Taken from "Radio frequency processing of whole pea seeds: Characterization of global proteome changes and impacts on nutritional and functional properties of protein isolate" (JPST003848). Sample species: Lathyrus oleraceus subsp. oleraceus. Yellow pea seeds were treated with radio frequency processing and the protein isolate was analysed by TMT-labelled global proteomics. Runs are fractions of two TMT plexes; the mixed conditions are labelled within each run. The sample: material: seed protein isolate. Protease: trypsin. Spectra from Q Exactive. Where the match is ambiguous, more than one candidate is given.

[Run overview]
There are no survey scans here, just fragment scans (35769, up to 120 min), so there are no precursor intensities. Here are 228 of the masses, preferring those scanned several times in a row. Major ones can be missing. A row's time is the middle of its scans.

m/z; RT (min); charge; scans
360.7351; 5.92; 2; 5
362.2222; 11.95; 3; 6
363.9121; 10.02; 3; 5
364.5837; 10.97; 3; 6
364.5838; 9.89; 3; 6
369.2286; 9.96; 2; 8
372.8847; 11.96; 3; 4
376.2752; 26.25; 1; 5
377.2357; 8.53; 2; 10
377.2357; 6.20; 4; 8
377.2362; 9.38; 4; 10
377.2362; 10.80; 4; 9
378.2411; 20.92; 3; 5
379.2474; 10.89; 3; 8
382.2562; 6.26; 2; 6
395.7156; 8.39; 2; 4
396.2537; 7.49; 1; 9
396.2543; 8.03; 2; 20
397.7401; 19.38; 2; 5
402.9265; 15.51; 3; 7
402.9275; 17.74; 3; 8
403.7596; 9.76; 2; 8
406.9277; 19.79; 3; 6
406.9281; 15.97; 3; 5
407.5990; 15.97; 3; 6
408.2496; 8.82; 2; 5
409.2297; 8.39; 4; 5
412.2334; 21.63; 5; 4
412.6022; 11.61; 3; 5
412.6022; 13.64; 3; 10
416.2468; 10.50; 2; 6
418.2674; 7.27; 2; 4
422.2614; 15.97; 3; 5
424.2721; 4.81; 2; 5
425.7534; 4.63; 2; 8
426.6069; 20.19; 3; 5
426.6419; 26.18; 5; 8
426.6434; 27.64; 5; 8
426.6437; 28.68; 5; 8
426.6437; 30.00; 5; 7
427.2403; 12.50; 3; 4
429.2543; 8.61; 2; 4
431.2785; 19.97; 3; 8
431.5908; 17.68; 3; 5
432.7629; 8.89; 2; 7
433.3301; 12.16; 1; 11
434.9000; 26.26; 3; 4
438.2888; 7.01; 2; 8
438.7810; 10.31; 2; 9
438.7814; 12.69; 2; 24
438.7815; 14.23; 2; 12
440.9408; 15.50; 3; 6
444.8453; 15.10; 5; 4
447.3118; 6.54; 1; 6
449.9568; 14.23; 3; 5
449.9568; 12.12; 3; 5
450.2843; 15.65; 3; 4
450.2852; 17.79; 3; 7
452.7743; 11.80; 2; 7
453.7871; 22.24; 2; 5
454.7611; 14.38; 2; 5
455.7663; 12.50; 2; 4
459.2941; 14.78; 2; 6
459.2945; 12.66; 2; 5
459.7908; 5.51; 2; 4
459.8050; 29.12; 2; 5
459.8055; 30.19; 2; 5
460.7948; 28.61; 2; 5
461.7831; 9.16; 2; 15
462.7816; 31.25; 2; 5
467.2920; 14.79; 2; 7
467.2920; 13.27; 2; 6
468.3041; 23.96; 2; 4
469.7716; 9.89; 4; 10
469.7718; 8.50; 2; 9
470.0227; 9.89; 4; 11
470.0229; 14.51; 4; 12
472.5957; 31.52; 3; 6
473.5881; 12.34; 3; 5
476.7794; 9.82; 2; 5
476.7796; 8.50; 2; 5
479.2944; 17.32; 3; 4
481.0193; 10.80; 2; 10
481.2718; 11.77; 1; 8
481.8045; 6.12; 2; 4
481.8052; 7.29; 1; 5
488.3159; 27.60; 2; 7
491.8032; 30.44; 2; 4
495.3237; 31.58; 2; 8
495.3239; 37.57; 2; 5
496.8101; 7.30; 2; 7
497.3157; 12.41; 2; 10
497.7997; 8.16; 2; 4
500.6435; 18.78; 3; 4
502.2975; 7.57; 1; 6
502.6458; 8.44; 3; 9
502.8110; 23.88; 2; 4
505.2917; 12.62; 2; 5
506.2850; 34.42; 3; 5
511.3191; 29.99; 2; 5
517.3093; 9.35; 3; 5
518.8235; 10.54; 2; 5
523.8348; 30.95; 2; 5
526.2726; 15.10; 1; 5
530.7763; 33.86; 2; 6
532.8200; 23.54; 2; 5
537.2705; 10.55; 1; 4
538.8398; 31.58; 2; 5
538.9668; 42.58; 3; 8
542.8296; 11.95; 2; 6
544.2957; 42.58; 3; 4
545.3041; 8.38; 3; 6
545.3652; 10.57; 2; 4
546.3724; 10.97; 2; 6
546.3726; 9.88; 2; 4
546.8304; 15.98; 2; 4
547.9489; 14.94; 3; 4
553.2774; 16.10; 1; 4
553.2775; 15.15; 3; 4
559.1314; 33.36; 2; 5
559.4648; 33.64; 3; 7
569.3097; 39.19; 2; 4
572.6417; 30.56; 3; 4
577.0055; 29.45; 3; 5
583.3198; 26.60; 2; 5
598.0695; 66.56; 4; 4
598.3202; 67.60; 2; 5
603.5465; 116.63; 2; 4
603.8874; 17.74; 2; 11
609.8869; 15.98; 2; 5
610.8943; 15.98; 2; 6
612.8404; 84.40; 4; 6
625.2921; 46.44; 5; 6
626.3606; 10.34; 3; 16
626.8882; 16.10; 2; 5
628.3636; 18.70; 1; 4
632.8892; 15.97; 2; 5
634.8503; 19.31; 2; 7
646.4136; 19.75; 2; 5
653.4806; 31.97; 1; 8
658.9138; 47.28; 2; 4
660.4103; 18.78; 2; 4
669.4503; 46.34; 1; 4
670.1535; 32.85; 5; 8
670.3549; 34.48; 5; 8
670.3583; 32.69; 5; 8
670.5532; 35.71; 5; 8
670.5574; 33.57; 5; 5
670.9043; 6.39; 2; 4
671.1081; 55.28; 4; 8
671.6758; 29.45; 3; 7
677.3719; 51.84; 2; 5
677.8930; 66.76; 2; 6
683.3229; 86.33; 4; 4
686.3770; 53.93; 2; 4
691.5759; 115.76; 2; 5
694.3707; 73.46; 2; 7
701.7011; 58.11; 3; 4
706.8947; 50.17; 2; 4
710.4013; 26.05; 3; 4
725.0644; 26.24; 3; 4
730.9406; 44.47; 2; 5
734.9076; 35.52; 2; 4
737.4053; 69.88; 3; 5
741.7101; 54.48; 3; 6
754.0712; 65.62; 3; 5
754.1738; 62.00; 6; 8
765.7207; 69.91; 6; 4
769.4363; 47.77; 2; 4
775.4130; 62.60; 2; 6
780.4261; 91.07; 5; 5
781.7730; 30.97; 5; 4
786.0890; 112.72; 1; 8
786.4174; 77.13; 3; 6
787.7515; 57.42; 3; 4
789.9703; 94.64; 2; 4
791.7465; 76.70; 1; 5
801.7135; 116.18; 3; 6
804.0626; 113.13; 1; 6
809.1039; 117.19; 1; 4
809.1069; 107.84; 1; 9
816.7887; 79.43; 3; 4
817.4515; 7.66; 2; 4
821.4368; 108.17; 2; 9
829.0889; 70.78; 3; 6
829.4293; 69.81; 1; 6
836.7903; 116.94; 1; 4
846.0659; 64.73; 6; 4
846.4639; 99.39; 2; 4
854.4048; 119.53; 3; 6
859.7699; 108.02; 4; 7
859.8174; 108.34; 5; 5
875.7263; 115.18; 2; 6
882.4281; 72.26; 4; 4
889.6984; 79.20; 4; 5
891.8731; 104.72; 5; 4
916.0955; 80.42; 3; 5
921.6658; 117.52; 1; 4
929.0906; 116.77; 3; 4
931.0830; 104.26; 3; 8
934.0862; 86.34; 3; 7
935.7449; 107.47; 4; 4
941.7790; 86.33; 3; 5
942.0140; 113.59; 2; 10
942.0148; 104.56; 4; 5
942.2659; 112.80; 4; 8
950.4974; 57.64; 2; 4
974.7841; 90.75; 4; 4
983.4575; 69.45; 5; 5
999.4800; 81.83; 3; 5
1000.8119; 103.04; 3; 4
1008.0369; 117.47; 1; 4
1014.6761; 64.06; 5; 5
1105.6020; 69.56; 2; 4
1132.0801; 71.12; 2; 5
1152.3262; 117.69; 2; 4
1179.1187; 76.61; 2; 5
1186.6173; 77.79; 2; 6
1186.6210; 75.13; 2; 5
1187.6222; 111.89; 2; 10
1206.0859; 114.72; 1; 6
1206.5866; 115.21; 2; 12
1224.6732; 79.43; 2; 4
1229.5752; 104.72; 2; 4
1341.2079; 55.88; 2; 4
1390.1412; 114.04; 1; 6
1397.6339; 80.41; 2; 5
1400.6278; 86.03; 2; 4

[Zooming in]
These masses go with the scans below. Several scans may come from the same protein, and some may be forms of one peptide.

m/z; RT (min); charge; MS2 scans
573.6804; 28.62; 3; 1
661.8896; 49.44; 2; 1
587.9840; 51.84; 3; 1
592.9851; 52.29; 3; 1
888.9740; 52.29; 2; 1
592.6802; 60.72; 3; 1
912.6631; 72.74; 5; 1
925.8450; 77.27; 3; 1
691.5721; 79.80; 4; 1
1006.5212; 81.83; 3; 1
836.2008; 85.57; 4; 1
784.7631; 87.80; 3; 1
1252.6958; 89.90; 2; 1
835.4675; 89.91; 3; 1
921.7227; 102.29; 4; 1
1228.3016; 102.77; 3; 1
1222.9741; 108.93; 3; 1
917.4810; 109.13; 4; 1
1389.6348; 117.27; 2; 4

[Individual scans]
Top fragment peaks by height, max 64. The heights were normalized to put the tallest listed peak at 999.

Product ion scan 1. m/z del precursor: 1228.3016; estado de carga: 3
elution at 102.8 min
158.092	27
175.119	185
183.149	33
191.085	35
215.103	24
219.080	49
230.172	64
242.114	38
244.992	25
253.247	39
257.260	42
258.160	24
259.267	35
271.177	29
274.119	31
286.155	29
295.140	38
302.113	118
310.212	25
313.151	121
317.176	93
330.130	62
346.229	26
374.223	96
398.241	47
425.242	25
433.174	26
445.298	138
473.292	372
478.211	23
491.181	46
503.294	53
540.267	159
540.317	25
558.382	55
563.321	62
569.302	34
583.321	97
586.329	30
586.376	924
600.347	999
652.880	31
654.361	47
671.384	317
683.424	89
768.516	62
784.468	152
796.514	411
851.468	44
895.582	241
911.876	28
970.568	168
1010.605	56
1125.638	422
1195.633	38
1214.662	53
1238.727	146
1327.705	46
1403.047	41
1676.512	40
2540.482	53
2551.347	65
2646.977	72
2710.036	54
Peptide: [TMT6plex]-GSVLPIVDDIM[Oxidation]AVDWVADDVNGADSVLAPGSAIR (0.90)
Protein: Stress-response A/B barrel domain-containing protein (KIW84_040625, A0A9D4X7K7)
Peak labels: 158.092 [y1-NH3+], 175.119 [y1+], 191.085 [int. M[Oxidation]A-CO], 215.103 [int. VD], 219.080 [int. M[Oxidation]A], 230.172 [whole tag], 242.114 [int. PGS], 258.160 [int. WV-CO], 271.177 [y2-NH3+], 274.119 [int. DW-CO], 286.155 [int. WV], 302.113 [int. DW], 310.212 [int. VLP], 313.151 [int. APGS], 330.130 [int. VDD], 346.229 [a2+], 374.223 [b2+], 425.242 [int. PIVD], 433.174 [int. M[Oxidation]AVD], 445.298 [a3+], 473.292 [b3+], 491.181 [int. DDIM[Oxidation]], 503.294 [y5+], 540.267 [int. PIVDD], 558.382 [a4+], 583.321 [y6-NH3+], 586.376 [b4+], 600.347 [y6+], 654.361 [y7-NH3+], 671.384 [y7+], 683.424 [b5+], 768.516 [a6+], 784.468 [y8+], 796.514 [b6+], 895.582 [b7+], 970.568 [y10+], 1010.605 [b8+], 1125.638 [b9+], 1195.633 [y13-H2O+], 1238.727 [b10+], 1327.705 [y14+]

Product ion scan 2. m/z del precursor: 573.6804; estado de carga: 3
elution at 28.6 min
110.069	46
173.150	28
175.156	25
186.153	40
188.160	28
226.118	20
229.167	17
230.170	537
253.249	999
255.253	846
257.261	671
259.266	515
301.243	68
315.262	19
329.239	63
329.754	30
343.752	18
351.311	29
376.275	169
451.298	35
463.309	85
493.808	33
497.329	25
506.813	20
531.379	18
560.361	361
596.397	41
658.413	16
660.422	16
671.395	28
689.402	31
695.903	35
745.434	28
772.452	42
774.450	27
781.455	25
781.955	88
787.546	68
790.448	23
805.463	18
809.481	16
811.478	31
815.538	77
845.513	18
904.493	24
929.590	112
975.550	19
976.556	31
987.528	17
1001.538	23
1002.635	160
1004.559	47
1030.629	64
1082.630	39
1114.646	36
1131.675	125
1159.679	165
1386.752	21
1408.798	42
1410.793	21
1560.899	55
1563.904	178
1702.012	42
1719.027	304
Peptide: [TMT6plex]-VK[TMT6plex]ENTEPSK[TMT6plex] (0.99)
Protein: Stress-response A/B barrel domain-containing protein (KIW84_040625, A0A9D4X7K7)
Peak labels: 230.170 [whole tag], 301.243 [a1+], 329.239 [b1+], 343.752 [b2++], 376.275 [y1+], 463.309 [y2+], 506.813 [b5-H2O++], 560.361 [y3+], 671.395 [y4-H2O+], 689.402 [y4+], 695.903 [y8++], 787.546 [a3+], 790.448 [y5+], 815.538 [b3+], 904.493 [y6+], 929.590 [b4+], 1002.635 [a5+], 1030.629 [b5+], 1131.675 [a6+], 1159.679 [b6+], 1719.027 [precursor+]

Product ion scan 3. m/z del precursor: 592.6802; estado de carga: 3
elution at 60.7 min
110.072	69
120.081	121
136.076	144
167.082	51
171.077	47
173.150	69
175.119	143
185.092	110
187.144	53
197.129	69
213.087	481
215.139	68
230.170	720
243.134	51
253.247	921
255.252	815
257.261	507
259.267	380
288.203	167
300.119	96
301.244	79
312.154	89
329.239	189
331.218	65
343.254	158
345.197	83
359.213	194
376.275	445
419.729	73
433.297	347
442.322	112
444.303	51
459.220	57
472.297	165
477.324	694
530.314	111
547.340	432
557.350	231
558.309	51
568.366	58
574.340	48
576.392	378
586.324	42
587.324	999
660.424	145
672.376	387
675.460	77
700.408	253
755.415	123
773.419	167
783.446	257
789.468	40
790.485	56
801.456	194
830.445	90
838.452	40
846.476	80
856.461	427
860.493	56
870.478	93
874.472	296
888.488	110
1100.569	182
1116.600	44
Peptide: [TMT6plex]-VLDDTTLEINGK[TMT6plex] (0.99)
Protein: Glyceraldehyde-3-phosphate dehydrogenase (KIW84_010293, A0A9D5BDK3)
Peak labels: 230.170 [whole tag], 301.244 [a1+], 329.239 [b1+], 376.275 [y1+], 433.297 [y2+], 442.322 [b2+], 530.314 [y3-NH3+], 547.340 [y3+], 557.350 [b3+], 660.424 [y4+], 672.376 [b4+], 755.415 [b5-H2O+], 773.419 [b5+], 789.468 [y5+], 846.476 [a6+], 856.461 [b6-H2O+], 874.472 [b6+], 1116.600 [b8+]
Likely co-fragmented peptide: [TMT6plex]-ELDLTSPDVVTK[TMT6plex], 3+, precursor 592.35. Ions: 472.297 [b2+], 477.324 [y2+], 576.392 [y3+], 587.324 [b3+], 675.460 [y4+], 700.408 [b4+], 790.485 [y5+], 801.456 [b5+], 888.488 [b6+], 1100.569 [b8+]

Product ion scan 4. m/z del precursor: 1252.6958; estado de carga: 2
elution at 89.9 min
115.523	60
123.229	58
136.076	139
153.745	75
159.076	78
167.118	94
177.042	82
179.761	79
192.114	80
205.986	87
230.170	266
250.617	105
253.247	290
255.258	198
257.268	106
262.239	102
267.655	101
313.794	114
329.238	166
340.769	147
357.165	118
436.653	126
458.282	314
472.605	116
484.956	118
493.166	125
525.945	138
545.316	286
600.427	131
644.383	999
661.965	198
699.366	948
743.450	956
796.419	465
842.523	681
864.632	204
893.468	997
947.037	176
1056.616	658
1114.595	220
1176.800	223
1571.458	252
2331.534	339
Peptide: [TMT6plex]-VESVVVVDYVVPPPPPPQSASL (0.90)
Protein: Stress-response A/B barrel domain-containing protein (KIW84_040625, A0A9D4X7K7)
Peak labels: 136.076 [Y immonium], 159.076 [int. SA], 230.170 [whole tag], 329.238 [b1+], 458.282 [b2+], 545.316 [b3+], 644.383 [b4+], 699.366 [y7+], 743.450 [b5+], 796.419 [y8+], 842.523 [b6+], 893.468 [y9+], 1056.616 [b8+]

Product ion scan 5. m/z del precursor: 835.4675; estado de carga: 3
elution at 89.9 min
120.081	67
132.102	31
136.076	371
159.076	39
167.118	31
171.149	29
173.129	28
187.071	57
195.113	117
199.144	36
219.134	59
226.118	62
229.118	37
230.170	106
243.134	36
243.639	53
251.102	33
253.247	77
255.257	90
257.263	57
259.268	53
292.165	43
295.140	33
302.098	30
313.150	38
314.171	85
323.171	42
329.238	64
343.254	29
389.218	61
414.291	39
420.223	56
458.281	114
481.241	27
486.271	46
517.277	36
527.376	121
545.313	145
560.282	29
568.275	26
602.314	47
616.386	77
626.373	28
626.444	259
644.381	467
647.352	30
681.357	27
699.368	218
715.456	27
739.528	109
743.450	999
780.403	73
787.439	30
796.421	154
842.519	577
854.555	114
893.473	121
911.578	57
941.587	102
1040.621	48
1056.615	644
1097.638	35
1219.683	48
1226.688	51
Same neutral mass as scan 4, in a different charge state and at about the same time. The peaks in common include that scan's b3+, b4+, b5+, b6+, b8+, y7+, y8+ and y9+.
Peptide: [TMT6plex]-VESVVVVDYVVPPPPPPQSASL (0.99)
Protein: Stress-response A/B barrel domain-containing protein (KIW84_040625, A0A9D4X7K7)
Peak labels: 132.102 [y1+], 136.076 [Y immonium], 159.076 [int. SA], 167.118 [int. PP-CO], 171.149 [int. VV-CO], 195.113 [int. PP], 199.144 [int. VV], 219.134 [y2+], 226.118 [int. PQ], 230.170 [whole tag], 292.165 [int. PPP], 295.140 [int. PQS-H2O], 313.150 [int. PQS], 314.171 [int. VVD], 323.171 [int. PPQ], 329.238 [b1+], 389.218 [int. PPPP], 420.223 [int. PPPQ], 458.281 [b2+], 481.241 [int. PPQSA], 486.271 [int. PPPPP], 517.277 [int. PPPPQ], 545.313 [b3+], 568.275 [int. PPQSAS], 602.314 [y6+], 616.386 [a4+], 626.373 [b4-H2O+], 644.381 [b4+], 681.357 [y7-H2O+], 699.368 [y7+], 715.456 [a5+], 743.450 [b5+], 796.421 [y8+], 842.519 [b6+], 893.473 [y9+], 941.587 [b7+], 1056.615 [b8+], 1219.683 [b9+]

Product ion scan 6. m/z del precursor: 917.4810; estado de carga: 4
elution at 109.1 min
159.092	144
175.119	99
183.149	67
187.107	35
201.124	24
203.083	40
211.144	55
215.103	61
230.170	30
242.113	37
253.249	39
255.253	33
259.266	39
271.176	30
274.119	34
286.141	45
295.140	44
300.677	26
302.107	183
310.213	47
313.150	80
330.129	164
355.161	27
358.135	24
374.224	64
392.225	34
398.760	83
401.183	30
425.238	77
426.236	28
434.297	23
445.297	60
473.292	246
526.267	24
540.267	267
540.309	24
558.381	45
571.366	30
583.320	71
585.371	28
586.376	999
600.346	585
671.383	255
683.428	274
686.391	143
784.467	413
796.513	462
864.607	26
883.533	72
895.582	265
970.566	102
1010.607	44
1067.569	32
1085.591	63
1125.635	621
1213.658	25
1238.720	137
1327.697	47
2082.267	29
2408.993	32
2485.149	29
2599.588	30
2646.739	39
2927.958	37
Compared with scan 1, the neutral mass is about 15.99 Da lighter. The peaks in common include scan 1's b9+, b10+, y1+, y6+, y7+, y8+, y10+ and y14+.
Peptide: [TMT6plex]-GSVLPIVDDIMAVDWVADDVNGADSVLAPGSAIR (0.99)
Protein: Stress-response A/B barrel domain-containing protein (KIW84_040625, A0A9D4X7K7)
Peak labels: 159.092 [W immonium], 175.119 [y1+], 183.149 [int. LP-CO], 187.107 [int. SV], 203.083 [int. MA], 211.144 [int. LP], 215.103 [int. VD], 230.170 [whole tag], 242.113 [int. PGS], 271.176 [y2-NH3+], 286.141 [int. AVD], 300.677 [y6++], 310.213 [int. VLP], 313.150 [int. APGS], 330.129 [int. VDD], 358.135 [int. NGAD], 374.224 [b2+], 401.183 [int. VDW], 425.238 [int. PIVD], 426.236 [int. PGSAI], 445.297 [a3+], 473.292 [b3+], 540.267 [int. PIVDD], 558.381 [a4+], 583.320 [y6-NH3+], 586.376 [b4+], 600.346 [y6+], 671.383 [y7+], 683.428 [b5+], 784.467 [y8+], 796.513 [b6+], 883.533 [y9+], 895.582 [b7+], 970.566 [y10+], 1010.607 [b8+], 1085.591 [y11+], 1125.635 [b9+], 1213.658 [y13+], 1238.720 [b10+], 1327.697 [y14+]

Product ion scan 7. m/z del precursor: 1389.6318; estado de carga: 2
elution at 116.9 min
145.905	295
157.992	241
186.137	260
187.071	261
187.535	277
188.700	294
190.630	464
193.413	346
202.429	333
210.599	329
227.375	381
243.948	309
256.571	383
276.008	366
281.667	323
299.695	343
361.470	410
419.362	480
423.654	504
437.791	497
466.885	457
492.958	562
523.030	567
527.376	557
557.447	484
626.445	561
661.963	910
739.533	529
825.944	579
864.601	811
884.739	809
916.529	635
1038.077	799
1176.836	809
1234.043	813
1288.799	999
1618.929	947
Peptide: [+229.1629]-VVVVMEM[+15.9949]VEVEIC[+45.9877]SNMEEIC[+45.9877]R (0.25); [+229.1629]-VVVVM[+15.9949]EMVEVEIC[+45.9877]SNMEEIC[+45.9877]R (0.25); [+229.1629]-VVVVMEMVEVEIC[+45.9877]SNM[+15.9949]EEIC[+45.9877]R (0.05); another sequence or form (0.45)
Protein: Neurofilament heavy protein (KIW84_075737, A0A9D4VVR7), if the peptide is right
Peak labels (first sequence): 527.376 [b3+], 626.445 [b4+]

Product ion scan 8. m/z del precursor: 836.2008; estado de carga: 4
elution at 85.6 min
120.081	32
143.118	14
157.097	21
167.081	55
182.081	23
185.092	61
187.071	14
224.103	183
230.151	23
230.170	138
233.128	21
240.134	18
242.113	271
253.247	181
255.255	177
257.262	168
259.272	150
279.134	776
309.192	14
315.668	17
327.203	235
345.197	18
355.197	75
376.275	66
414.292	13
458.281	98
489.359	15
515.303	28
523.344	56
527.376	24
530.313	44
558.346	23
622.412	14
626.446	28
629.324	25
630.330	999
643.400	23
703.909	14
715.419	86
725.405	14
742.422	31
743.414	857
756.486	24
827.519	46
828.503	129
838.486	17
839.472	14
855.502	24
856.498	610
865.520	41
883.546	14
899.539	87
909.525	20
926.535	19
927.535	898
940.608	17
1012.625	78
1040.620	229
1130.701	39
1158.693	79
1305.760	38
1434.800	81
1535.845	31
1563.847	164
Peptide: [TMT6plex]-DYK[TMT6plex]PPVFEEIGETNLDDVEAVFK[TMT6plex] (0.90)
Protein: non-specific serine/threonine protein kinase (KIW84_020682, A0A9D4Y801)
Peak labels: 120.081 [F immonium], 230.170 [whole tag], 345.197 [b1+], 376.275 [y1+], 523.344 [y2+], 530.313 [b5++], 622.412 [y3+], 865.520 [b3+], 1130.701 [a6+], 1158.693 [b6+], 1305.760 [b7+], 1434.800 [b8+], 1535.845 [a9+], 1563.847 [b9+]

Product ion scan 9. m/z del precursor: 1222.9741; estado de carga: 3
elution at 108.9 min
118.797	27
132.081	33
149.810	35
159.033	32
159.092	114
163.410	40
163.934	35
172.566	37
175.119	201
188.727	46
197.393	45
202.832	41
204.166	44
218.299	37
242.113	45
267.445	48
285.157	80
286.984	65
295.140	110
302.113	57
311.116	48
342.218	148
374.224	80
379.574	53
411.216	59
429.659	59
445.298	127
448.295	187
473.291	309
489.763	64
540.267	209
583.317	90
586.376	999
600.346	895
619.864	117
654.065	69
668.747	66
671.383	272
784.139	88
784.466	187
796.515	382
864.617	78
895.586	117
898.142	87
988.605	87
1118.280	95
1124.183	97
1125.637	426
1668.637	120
The same neutral mass as scan 6, at another charge and at about the same time. Recurring here: scan 6's b4+, b6+, b7+, b9+, y1+, y6+, y7+ and y8+.
Peptide: [TMT6plex]-GSVLPIVDDIMAVDWVADDVNGADSVLAPGSAIR (0.90)
Protein: Stress-response A/B barrel domain-containing protein (KIW84_040625, A0A9D4X7K7)
Peak labels: 159.092 [W immonium], 175.119 [y1+], 242.113 [int. PGS], 302.113 [int. DW], 374.224 [b2+], 445.298 [a3+], 473.291 [b3+], 540.267 [int. PIVDD], 583.317 [y6-NH3+], 586.376 [b4+], 600.346 [y6+], 671.383 [y7+], 784.466 [y8+], 796.515 [b6+], 895.586 [b7+], 1125.637 [b9+]

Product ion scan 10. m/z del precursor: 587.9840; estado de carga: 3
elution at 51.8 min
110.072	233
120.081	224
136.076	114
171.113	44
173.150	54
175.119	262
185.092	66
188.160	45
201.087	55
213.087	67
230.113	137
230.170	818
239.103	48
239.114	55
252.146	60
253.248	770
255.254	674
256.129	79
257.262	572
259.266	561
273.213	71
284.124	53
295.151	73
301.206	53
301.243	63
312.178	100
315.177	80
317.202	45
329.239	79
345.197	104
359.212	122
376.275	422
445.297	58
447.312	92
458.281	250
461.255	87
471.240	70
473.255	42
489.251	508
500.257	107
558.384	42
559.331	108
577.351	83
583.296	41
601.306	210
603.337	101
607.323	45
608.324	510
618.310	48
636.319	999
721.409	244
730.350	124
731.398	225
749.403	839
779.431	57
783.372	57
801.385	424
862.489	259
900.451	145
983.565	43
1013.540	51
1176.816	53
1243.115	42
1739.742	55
Peptide: [TMT6plex]-DGSFLLVAETSTHR (0.99)
Protein: Protein STRICTOSIDINE SYNTHASE-LIKE 10 (KIW84_032596, A0A9D4XUP5)
Peak labels: 110.072 [H immonium], 120.081 [F immonium], 171.113 [int. VA], 175.119 [y1+], 201.087 [int. AE], 230.170 [whole tag], 239.114 [int. TH], 295.151 [y2-NH3+], 312.178 [y2+], 317.202 [a1+], 345.197 [b1+], 461.255 [a3+], 471.240 [b3-H2O+], 473.255 [y13+++], 489.251 [b3+], 500.257 [y4+], 583.296 [y5-H2O+], 601.306 [y5+], 608.324 [a4+], 618.310 [b4-H2O+], 636.319 [b4+], 721.409 [a5+], 730.350 [y6+], 731.398 [b5-H2O+], 749.403 [b5+], 783.372 [y7-H2O+], 801.385 [y7+], 862.489 [b6+], 900.451 [y8+], 1013.540 [y9+]

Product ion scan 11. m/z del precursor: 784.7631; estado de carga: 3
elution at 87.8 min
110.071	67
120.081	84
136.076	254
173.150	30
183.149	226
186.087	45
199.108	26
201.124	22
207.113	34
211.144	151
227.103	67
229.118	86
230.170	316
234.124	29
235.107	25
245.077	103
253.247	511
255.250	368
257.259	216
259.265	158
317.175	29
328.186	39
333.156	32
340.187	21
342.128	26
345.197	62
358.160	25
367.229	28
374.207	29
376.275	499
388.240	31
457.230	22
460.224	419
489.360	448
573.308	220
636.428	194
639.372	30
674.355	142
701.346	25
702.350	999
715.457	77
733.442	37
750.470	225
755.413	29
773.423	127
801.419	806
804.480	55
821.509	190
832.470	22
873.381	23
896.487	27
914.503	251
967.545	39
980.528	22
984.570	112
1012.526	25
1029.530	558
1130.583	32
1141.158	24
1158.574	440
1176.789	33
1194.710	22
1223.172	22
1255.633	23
Peptide: [TMT6plex]-DDIEVLDEPLYANFLK[TMT6plex] (0.99)
Protein: Branched-chain-amino-acid aminotransferase-like protein 1 (KIW84_064021, A0A9D4WCU4)
Peak labels: 120.081 [F immonium], 136.076 [Y immonium], 183.149 [int. PL-CO], 186.087 [int. AN], 199.108 [int. EP-CO], 201.124 [int. DI-CO], 207.113 [int. YA-CO], 211.144 [int. PL], 227.103 [int. EP], 229.118 [int. DI], 230.170 [whole tag], 235.107 [int. YA], 245.077 [int. DE], 328.186 [int. VLD], 333.156 [int. ANF], 340.187 [int. EPL], 342.128 [int. DEP], 345.197 [b1+], 358.160 [int. DIE], 367.229 [y4-NH3++], 374.207 [int. PLY], 376.275 [y1+], 457.230 [int. DIEV], 460.224 [b2+], 489.360 [y2+], 573.308 [b3+], 636.428 [y3+], 674.355 [a4+], 702.350 [b4+], 733.442 [y4-NH3+], 750.470 [y4+], 773.423 [a5+], 801.419 [b5+], 804.480 [y5-NH3+], 821.509 [y5+], 896.487 [b6-H2O+], 914.503 [b6+], 967.545 [y6-NH3+], 984.570 [y6+], 1029.530 [b7+], 1130.583 [a8+], 1158.574 [b8+], 1194.710 [y8+], 1255.633 [b9+]

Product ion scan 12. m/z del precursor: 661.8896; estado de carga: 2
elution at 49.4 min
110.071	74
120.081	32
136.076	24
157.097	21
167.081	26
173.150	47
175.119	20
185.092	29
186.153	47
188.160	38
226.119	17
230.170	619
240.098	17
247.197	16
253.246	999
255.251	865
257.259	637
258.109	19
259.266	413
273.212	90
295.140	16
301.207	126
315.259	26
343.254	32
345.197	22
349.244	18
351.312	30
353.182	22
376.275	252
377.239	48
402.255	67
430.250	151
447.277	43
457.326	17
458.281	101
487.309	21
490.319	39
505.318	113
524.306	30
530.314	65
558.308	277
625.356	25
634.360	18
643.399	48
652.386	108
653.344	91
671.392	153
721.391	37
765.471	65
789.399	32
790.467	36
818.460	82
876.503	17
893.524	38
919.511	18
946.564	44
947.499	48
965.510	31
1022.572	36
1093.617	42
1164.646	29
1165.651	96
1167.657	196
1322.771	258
Peptide: [TMT6plex]-AEQLFEK[TMT6plex] (0.99)
Protein: Adenosylhomocysteinase (KIW84_052966, A0A9D4WQ43)
Peak labels: 120.081 [F immonium], 230.170 [whole tag], 273.212 [a1+], 301.207 [b1+], 376.275 [y1+], 402.255 [a2+], 430.250 [b2+], 487.309 [y2-H2O+], 505.318 [y2+], 530.314 [a3+], 558.308 [b3+], 643.399 [a4+], 652.386 [y3+], 671.392 [b4+], 765.471 [y4+], 790.467 [a5+], 818.460 [b5+], 876.503 [y5-NH3+], 893.524 [y5+], 919.511 [a6+], 947.499 [b6+], 1022.572 [y6+], 1322.771 [precursor+]

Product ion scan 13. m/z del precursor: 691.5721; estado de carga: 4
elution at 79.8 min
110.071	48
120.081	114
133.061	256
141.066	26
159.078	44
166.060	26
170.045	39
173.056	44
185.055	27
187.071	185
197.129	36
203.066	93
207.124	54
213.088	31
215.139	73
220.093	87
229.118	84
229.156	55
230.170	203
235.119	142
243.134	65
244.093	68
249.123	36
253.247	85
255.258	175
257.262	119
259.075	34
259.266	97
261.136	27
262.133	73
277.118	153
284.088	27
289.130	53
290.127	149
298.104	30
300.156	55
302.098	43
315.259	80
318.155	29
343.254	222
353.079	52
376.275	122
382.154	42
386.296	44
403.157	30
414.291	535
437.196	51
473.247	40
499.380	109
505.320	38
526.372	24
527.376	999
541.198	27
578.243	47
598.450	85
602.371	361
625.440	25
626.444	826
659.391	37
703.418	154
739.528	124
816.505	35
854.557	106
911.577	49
Peptide: not identified

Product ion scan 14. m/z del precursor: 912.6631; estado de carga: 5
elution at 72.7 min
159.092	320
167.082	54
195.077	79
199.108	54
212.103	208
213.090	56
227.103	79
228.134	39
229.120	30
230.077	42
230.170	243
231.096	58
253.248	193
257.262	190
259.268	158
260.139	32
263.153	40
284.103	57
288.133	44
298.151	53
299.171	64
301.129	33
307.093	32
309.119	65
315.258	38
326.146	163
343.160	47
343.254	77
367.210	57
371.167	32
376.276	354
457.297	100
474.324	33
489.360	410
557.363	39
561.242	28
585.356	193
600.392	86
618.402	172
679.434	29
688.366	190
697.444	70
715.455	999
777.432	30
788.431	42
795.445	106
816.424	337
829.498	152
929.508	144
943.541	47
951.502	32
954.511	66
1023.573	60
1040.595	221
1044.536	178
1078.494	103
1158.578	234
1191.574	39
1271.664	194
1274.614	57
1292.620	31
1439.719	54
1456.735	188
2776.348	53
Peptide: no confident match

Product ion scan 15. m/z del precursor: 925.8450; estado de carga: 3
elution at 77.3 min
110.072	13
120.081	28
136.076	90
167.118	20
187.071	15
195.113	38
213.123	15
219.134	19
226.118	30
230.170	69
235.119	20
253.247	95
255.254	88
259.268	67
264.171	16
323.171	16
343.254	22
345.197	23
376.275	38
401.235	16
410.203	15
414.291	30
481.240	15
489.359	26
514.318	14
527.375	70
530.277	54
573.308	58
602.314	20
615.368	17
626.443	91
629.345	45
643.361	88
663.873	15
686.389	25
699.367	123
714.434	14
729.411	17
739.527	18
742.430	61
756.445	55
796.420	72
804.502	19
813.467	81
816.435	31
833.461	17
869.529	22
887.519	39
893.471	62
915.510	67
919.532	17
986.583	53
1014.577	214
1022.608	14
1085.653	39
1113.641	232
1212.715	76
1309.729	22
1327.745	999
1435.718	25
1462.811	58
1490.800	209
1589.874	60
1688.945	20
Against scan 5, this peptide measures about 271.13 Da heavier. The peaks in common include that scan's y2+, y6+, y7+, y8+ and y9+. Moved by the same mass: that scan's b2+ to 729.411 (b4+ here), b3+ to 816.435 (b5+ here), b4+ to 915.510 (b6+ here), b5+ to 1014.577 (b7+ here), b6+ to 1113.641 (b8+ here).
Peptide: [TMT6plex]-DRVESVVVVDYVVPPPPPPQSASL (0.99)
Protein: Stress-response A/B barrel domain-containing protein (KIW84_040625, A0A9D4X7K7)
Peak labels: 136.076 [Y immonium], 167.118 [int. PP-CO], 195.113 [int. PP], 219.134 [y2+], 226.118 [int. PQ], 230.170 [whole tag], 323.171 [int. PPQ], 345.197 [b1+], 410.203 [int. PPQS], 481.240 [int. PPQSA], 602.314 [y6+], 699.367 [y7+], 729.411 [b4+], 796.420 [y8+], 816.435 [b5+], 887.519 [a6+], 893.471 [y9+], 915.510 [b6+], 986.583 [a7+], 1014.577 [b7+], 1085.653 [a8+], 1113.641 [b8+], 1212.715 [b9+], 1309.729 [b10-H2O+], 1327.745 [b10+], 1462.811 [a11+], 1490.800 [b11+], 1589.874 [b12+], 1688.945 [b13+]

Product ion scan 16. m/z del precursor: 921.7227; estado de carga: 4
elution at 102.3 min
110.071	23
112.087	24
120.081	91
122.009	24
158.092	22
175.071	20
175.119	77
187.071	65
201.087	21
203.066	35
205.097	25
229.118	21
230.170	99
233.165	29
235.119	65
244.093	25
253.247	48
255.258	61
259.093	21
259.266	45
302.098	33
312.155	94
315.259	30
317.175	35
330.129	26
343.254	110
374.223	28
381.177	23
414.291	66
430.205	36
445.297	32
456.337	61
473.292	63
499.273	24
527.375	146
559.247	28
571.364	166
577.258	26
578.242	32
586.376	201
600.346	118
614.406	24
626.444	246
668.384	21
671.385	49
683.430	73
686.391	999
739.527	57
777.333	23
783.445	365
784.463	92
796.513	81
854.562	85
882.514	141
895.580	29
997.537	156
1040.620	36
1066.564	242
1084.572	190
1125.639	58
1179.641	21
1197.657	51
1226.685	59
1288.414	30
Against scan 1, this peptide measures about 0.98 Da heavier. The peaks in common include that scan's b5+, b6+, b7+, b9+, y1+, y6+, y7+ and y8+.
Peptide: [TMT6plex]-GSVLPIVDDIM[Oxidation]AVDWVADDVN[Deamidated]GADSVLAPGSAIR (0.85); another sequence or form (0.15)
Protein: Stress-response A/B barrel domain-containing protein (KIW84_040625, A0A9D4X7K7)
Peak labels: 112.087 [R-NH3 immonium], 158.092 [y1-NH3+], 175.119 [y1+], 230.170 [whole tag], 374.223 [b2+], 445.297 [a3+], 473.292 [b3+], 586.376 [b4+], 600.346 [y6+], 671.385 [y7+], 683.430 [b5+], 784.463 [y8+], 796.513 [b6+], 895.580 [b7+], 1125.639 [b9+]

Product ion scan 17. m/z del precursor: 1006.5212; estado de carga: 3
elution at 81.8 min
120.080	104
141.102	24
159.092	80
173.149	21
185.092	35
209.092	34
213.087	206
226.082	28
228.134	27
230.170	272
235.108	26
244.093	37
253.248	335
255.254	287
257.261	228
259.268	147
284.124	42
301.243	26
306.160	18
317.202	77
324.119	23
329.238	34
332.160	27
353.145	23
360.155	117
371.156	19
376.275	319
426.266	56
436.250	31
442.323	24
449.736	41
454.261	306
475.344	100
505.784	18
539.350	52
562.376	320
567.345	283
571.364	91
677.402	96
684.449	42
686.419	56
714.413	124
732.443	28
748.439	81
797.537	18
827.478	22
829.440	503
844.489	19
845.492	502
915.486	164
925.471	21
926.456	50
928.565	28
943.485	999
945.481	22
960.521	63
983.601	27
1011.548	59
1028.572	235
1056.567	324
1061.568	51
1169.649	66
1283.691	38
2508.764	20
Peptide: no confident match
Some peaks fit a peptide that may have been co-isolated: [TMT6plex]-SHLFDNIINEPDFWTDPADSVK[TMT6plex], 3+, precursor 1006.85. Ions: 376.275 [y1+], 454.261 [b2+], 475.344 [y2+], 562.376 [y3+], 567.345 [b3+], 677.402 [y4+], 714.413 [b4+], 748.439 [y5+], 829.440 [b5+], 845.492 [y6+], 943.485 [b6+], 960.521 [y7+], 1056.567 [b7+], 1061.568 [y8+], 1169.649 [b8+], 1283.691 [b9+]

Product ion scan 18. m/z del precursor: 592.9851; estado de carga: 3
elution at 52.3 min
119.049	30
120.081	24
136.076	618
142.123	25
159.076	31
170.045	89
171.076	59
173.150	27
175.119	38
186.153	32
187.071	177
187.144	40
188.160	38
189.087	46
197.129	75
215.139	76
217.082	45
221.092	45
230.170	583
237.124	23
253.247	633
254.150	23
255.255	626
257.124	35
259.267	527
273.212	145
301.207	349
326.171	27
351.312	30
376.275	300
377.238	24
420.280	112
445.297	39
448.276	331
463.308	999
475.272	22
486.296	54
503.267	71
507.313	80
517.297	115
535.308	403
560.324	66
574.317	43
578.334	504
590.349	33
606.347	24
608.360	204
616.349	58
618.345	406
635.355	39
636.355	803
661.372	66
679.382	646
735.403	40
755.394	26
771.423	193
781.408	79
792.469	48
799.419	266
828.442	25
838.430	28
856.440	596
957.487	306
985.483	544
Peptide: [TMT6plex]-AFSTYGEITDSK[TMT6plex] (0.99)
Protein: RRM domain-containing protein (KIW84_074271, A0A9D4VTL5)
Peak labels: 120.081 [F immonium], 136.076 [Y immonium], 159.076 [int. GE-CO], 171.076 [int. ST-H2O], 187.071 [int. GE], 187.144 [int. IT-CO], 189.087 [int. ST], 197.129 [int. IT-H2O], 215.139 [int. IT], 217.082 [int. TD], 221.092 [int. YG], 230.170 [whole tag], 273.212 [a1+], 301.207 [b1+], 376.275 [y1+], 420.280 [a2+], 445.297 [y2-H2O+], 448.276 [b2+], 463.308 [y2+], 507.313 [a3+], 517.297 [b3-H2O+], 535.308 [b3+], 560.324 [y3-H2O+], 578.334 [y3+], 608.360 [a4+], 618.345 [b4-H2O+], 636.355 [b4+], 661.372 [y4-H2O+], 679.382 [y4+], 771.423 [a5+], 781.408 [b5-H2O+], 792.469 [y5+], 799.419 [b5+], 828.442 [a6+], 838.430 [b6-H2O+], 856.440 [b6+], 957.487 [a7+], 985.483 [b7+]

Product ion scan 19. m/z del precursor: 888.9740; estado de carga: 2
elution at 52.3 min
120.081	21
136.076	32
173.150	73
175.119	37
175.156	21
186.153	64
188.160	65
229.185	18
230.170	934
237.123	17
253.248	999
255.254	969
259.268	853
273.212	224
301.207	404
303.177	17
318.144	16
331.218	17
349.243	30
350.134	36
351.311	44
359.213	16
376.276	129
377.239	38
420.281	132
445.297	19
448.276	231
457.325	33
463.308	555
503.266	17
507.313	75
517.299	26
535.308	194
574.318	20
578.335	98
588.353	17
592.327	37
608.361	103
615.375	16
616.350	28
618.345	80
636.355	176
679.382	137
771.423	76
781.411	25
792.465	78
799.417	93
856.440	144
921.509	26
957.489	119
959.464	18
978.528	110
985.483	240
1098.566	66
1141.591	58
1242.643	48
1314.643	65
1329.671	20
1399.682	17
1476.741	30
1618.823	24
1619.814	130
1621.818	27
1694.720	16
Same neutral mass as scan 18, in a different charge state and at about the same time. Shared peaks include that scan's b5+, b6+, b7+, y1+, y2+, y3+, y4+ and y5+.
Peptide: [TMT6plex]-AFSTYGEITDSK[TMT6plex] (0.99)
Protein: RRM domain-containing protein (KIW84_074271, A0A9D4VTL5)
Peak labels: 120.081 [F immonium], 136.076 [Y immonium], 230.170 [whole tag], 273.212 [a1+], 301.207 [b1+], 350.134 [int. YGE], 376.276 [y1+], 420.281 [a2+], 445.297 [y2-H2O+], 448.276 [b2+], 463.308 [y2+], 507.313 [a3+], 517.299 [b3-H2O+], 535.308 [b3+], 578.335 [y3+], 608.361 [a4+], 618.345 [b4-H2O+], 636.355 [b4+], 679.382 [y4+], 771.423 [a5+], 781.411 [b5-H2O+], 792.465 [y5+], 799.417 [b5+], 856.440 [b6+], 921.509 [y6+], 957.489 [a7+], 978.528 [y7+], 985.483 [b7+], 1098.566 [b8+], 1141.591 [y8+], 1242.643 [y9+], 1314.643 [b10+], 1329.671 [y10+], 1476.741 [y11+]

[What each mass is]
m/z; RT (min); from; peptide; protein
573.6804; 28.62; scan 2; [TMT6plex]-VK[TMT6plex]ENTEPSK[TMT6plex]; Stress-response A/B barrel domain-containing protein (A0A9D4X7K7)
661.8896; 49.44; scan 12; [TMT6plex]-AEQLFEK[TMT6plex]; Adenosylhomocysteinase (A0A9D4WQ43)
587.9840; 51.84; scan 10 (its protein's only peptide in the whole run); [TMT6plex]-DGSFLLVAETSTHR; Protein STRICTOSIDINE SYNTHASE-LIKE 10 (A0A9D4XUP5) (rests on one peptide)
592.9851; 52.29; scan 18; [TMT6plex]-AFSTYGEITDSK[TMT6plex]; RRM domain-containing protein (A0A9D4VTL5)
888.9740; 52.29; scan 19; [TMT6plex]-AFSTYGEITDSK[TMT6plex]; RRM domain-containing protein (A0A9D4VTL5)
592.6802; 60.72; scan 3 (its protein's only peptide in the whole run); [TMT6plex]-VLDDTTLEINGK[TMT6plex]; Glyceraldehyde-3-phosphate dehydrogenase (A0A9D5BDK3) (rests on one peptide)
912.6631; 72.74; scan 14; unknown; -
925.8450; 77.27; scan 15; [TMT6plex]-DRVESVVVVDYVVPPPPPPQSASL; Stress-response A/B barrel domain-containing protein (A0A9D4X7K7)
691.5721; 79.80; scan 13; unknown; -
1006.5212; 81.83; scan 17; unknown; -
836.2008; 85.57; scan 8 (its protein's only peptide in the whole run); [TMT6plex]-DYK[TMT6plex]PPVFEEIGETNLDDVEAVFK[TMT6plex]; non-specific serine/threonine protein kinase (A0A9D4Y801) (rests on one peptide)
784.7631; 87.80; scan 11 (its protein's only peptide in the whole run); [TMT6plex]-DDIEVLDEPLYANFLK[TMT6plex]; Branched-chain-amino-acid aminotransferase-like protein 1 (A0A9D4WCU4) (rests on one peptide)
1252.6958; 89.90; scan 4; [TMT6plex]-VESVVVVDYVVPPPPPPQSASL; Stress-response A/B barrel domain-containing protein (A0A9D4X7K7)
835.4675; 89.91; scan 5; [TMT6plex]-VESVVVVDYVVPPPPPPQSASL; Stress-response A/B barrel domain-containing protein (A0A9D4X7K7)
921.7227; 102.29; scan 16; [TMT6plex]-GSVLPIVDDIM[Oxidation]AVDWVADDVN[Deamidated]GADSVLAPGSAIR; Stress-response A/B barrel domain-containing protein (A0A9D4X7K7)
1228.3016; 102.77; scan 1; [TMT6plex]-GSVLPIVDDIM[Oxidation]AVDWVADDVNGADSVLAPGSAIR; Stress-response A/B barrel domain-containing protein (A0A9D4X7K7)
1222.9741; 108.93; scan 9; [TMT6plex]-GSVLPIVDDIMAVDWVADDVNGADSVLAPGSAIR; Stress-response A/B barrel domain-containing protein (A0A9D4X7K7)
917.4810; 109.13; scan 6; [TMT6plex]-GSVLPIVDDIMAVDWVADDVNGADSVLAPGSAIR; Stress-response A/B barrel domain-containing protein (A0A9D4X7K7)
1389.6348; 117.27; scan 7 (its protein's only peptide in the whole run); [+229.1629]-VVVVMEM[+15.9949]VEVEIC[+45.9877]SNMEEIC[+45.9877]R (only a guess); Neurofilament heavy protein (A0A9D4VVR7), if the peptide is right (rests on one peptide)

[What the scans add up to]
- Scans 1, 2, 4, 5, 6, 9, 15 and 16: 4 peptides of Stress-response A/B barrel domain-containing protein (KIW84_040625, A0A9D4X7K7). These scans cover residues 56-64, 128-161 and 240-263 of its 263 residues.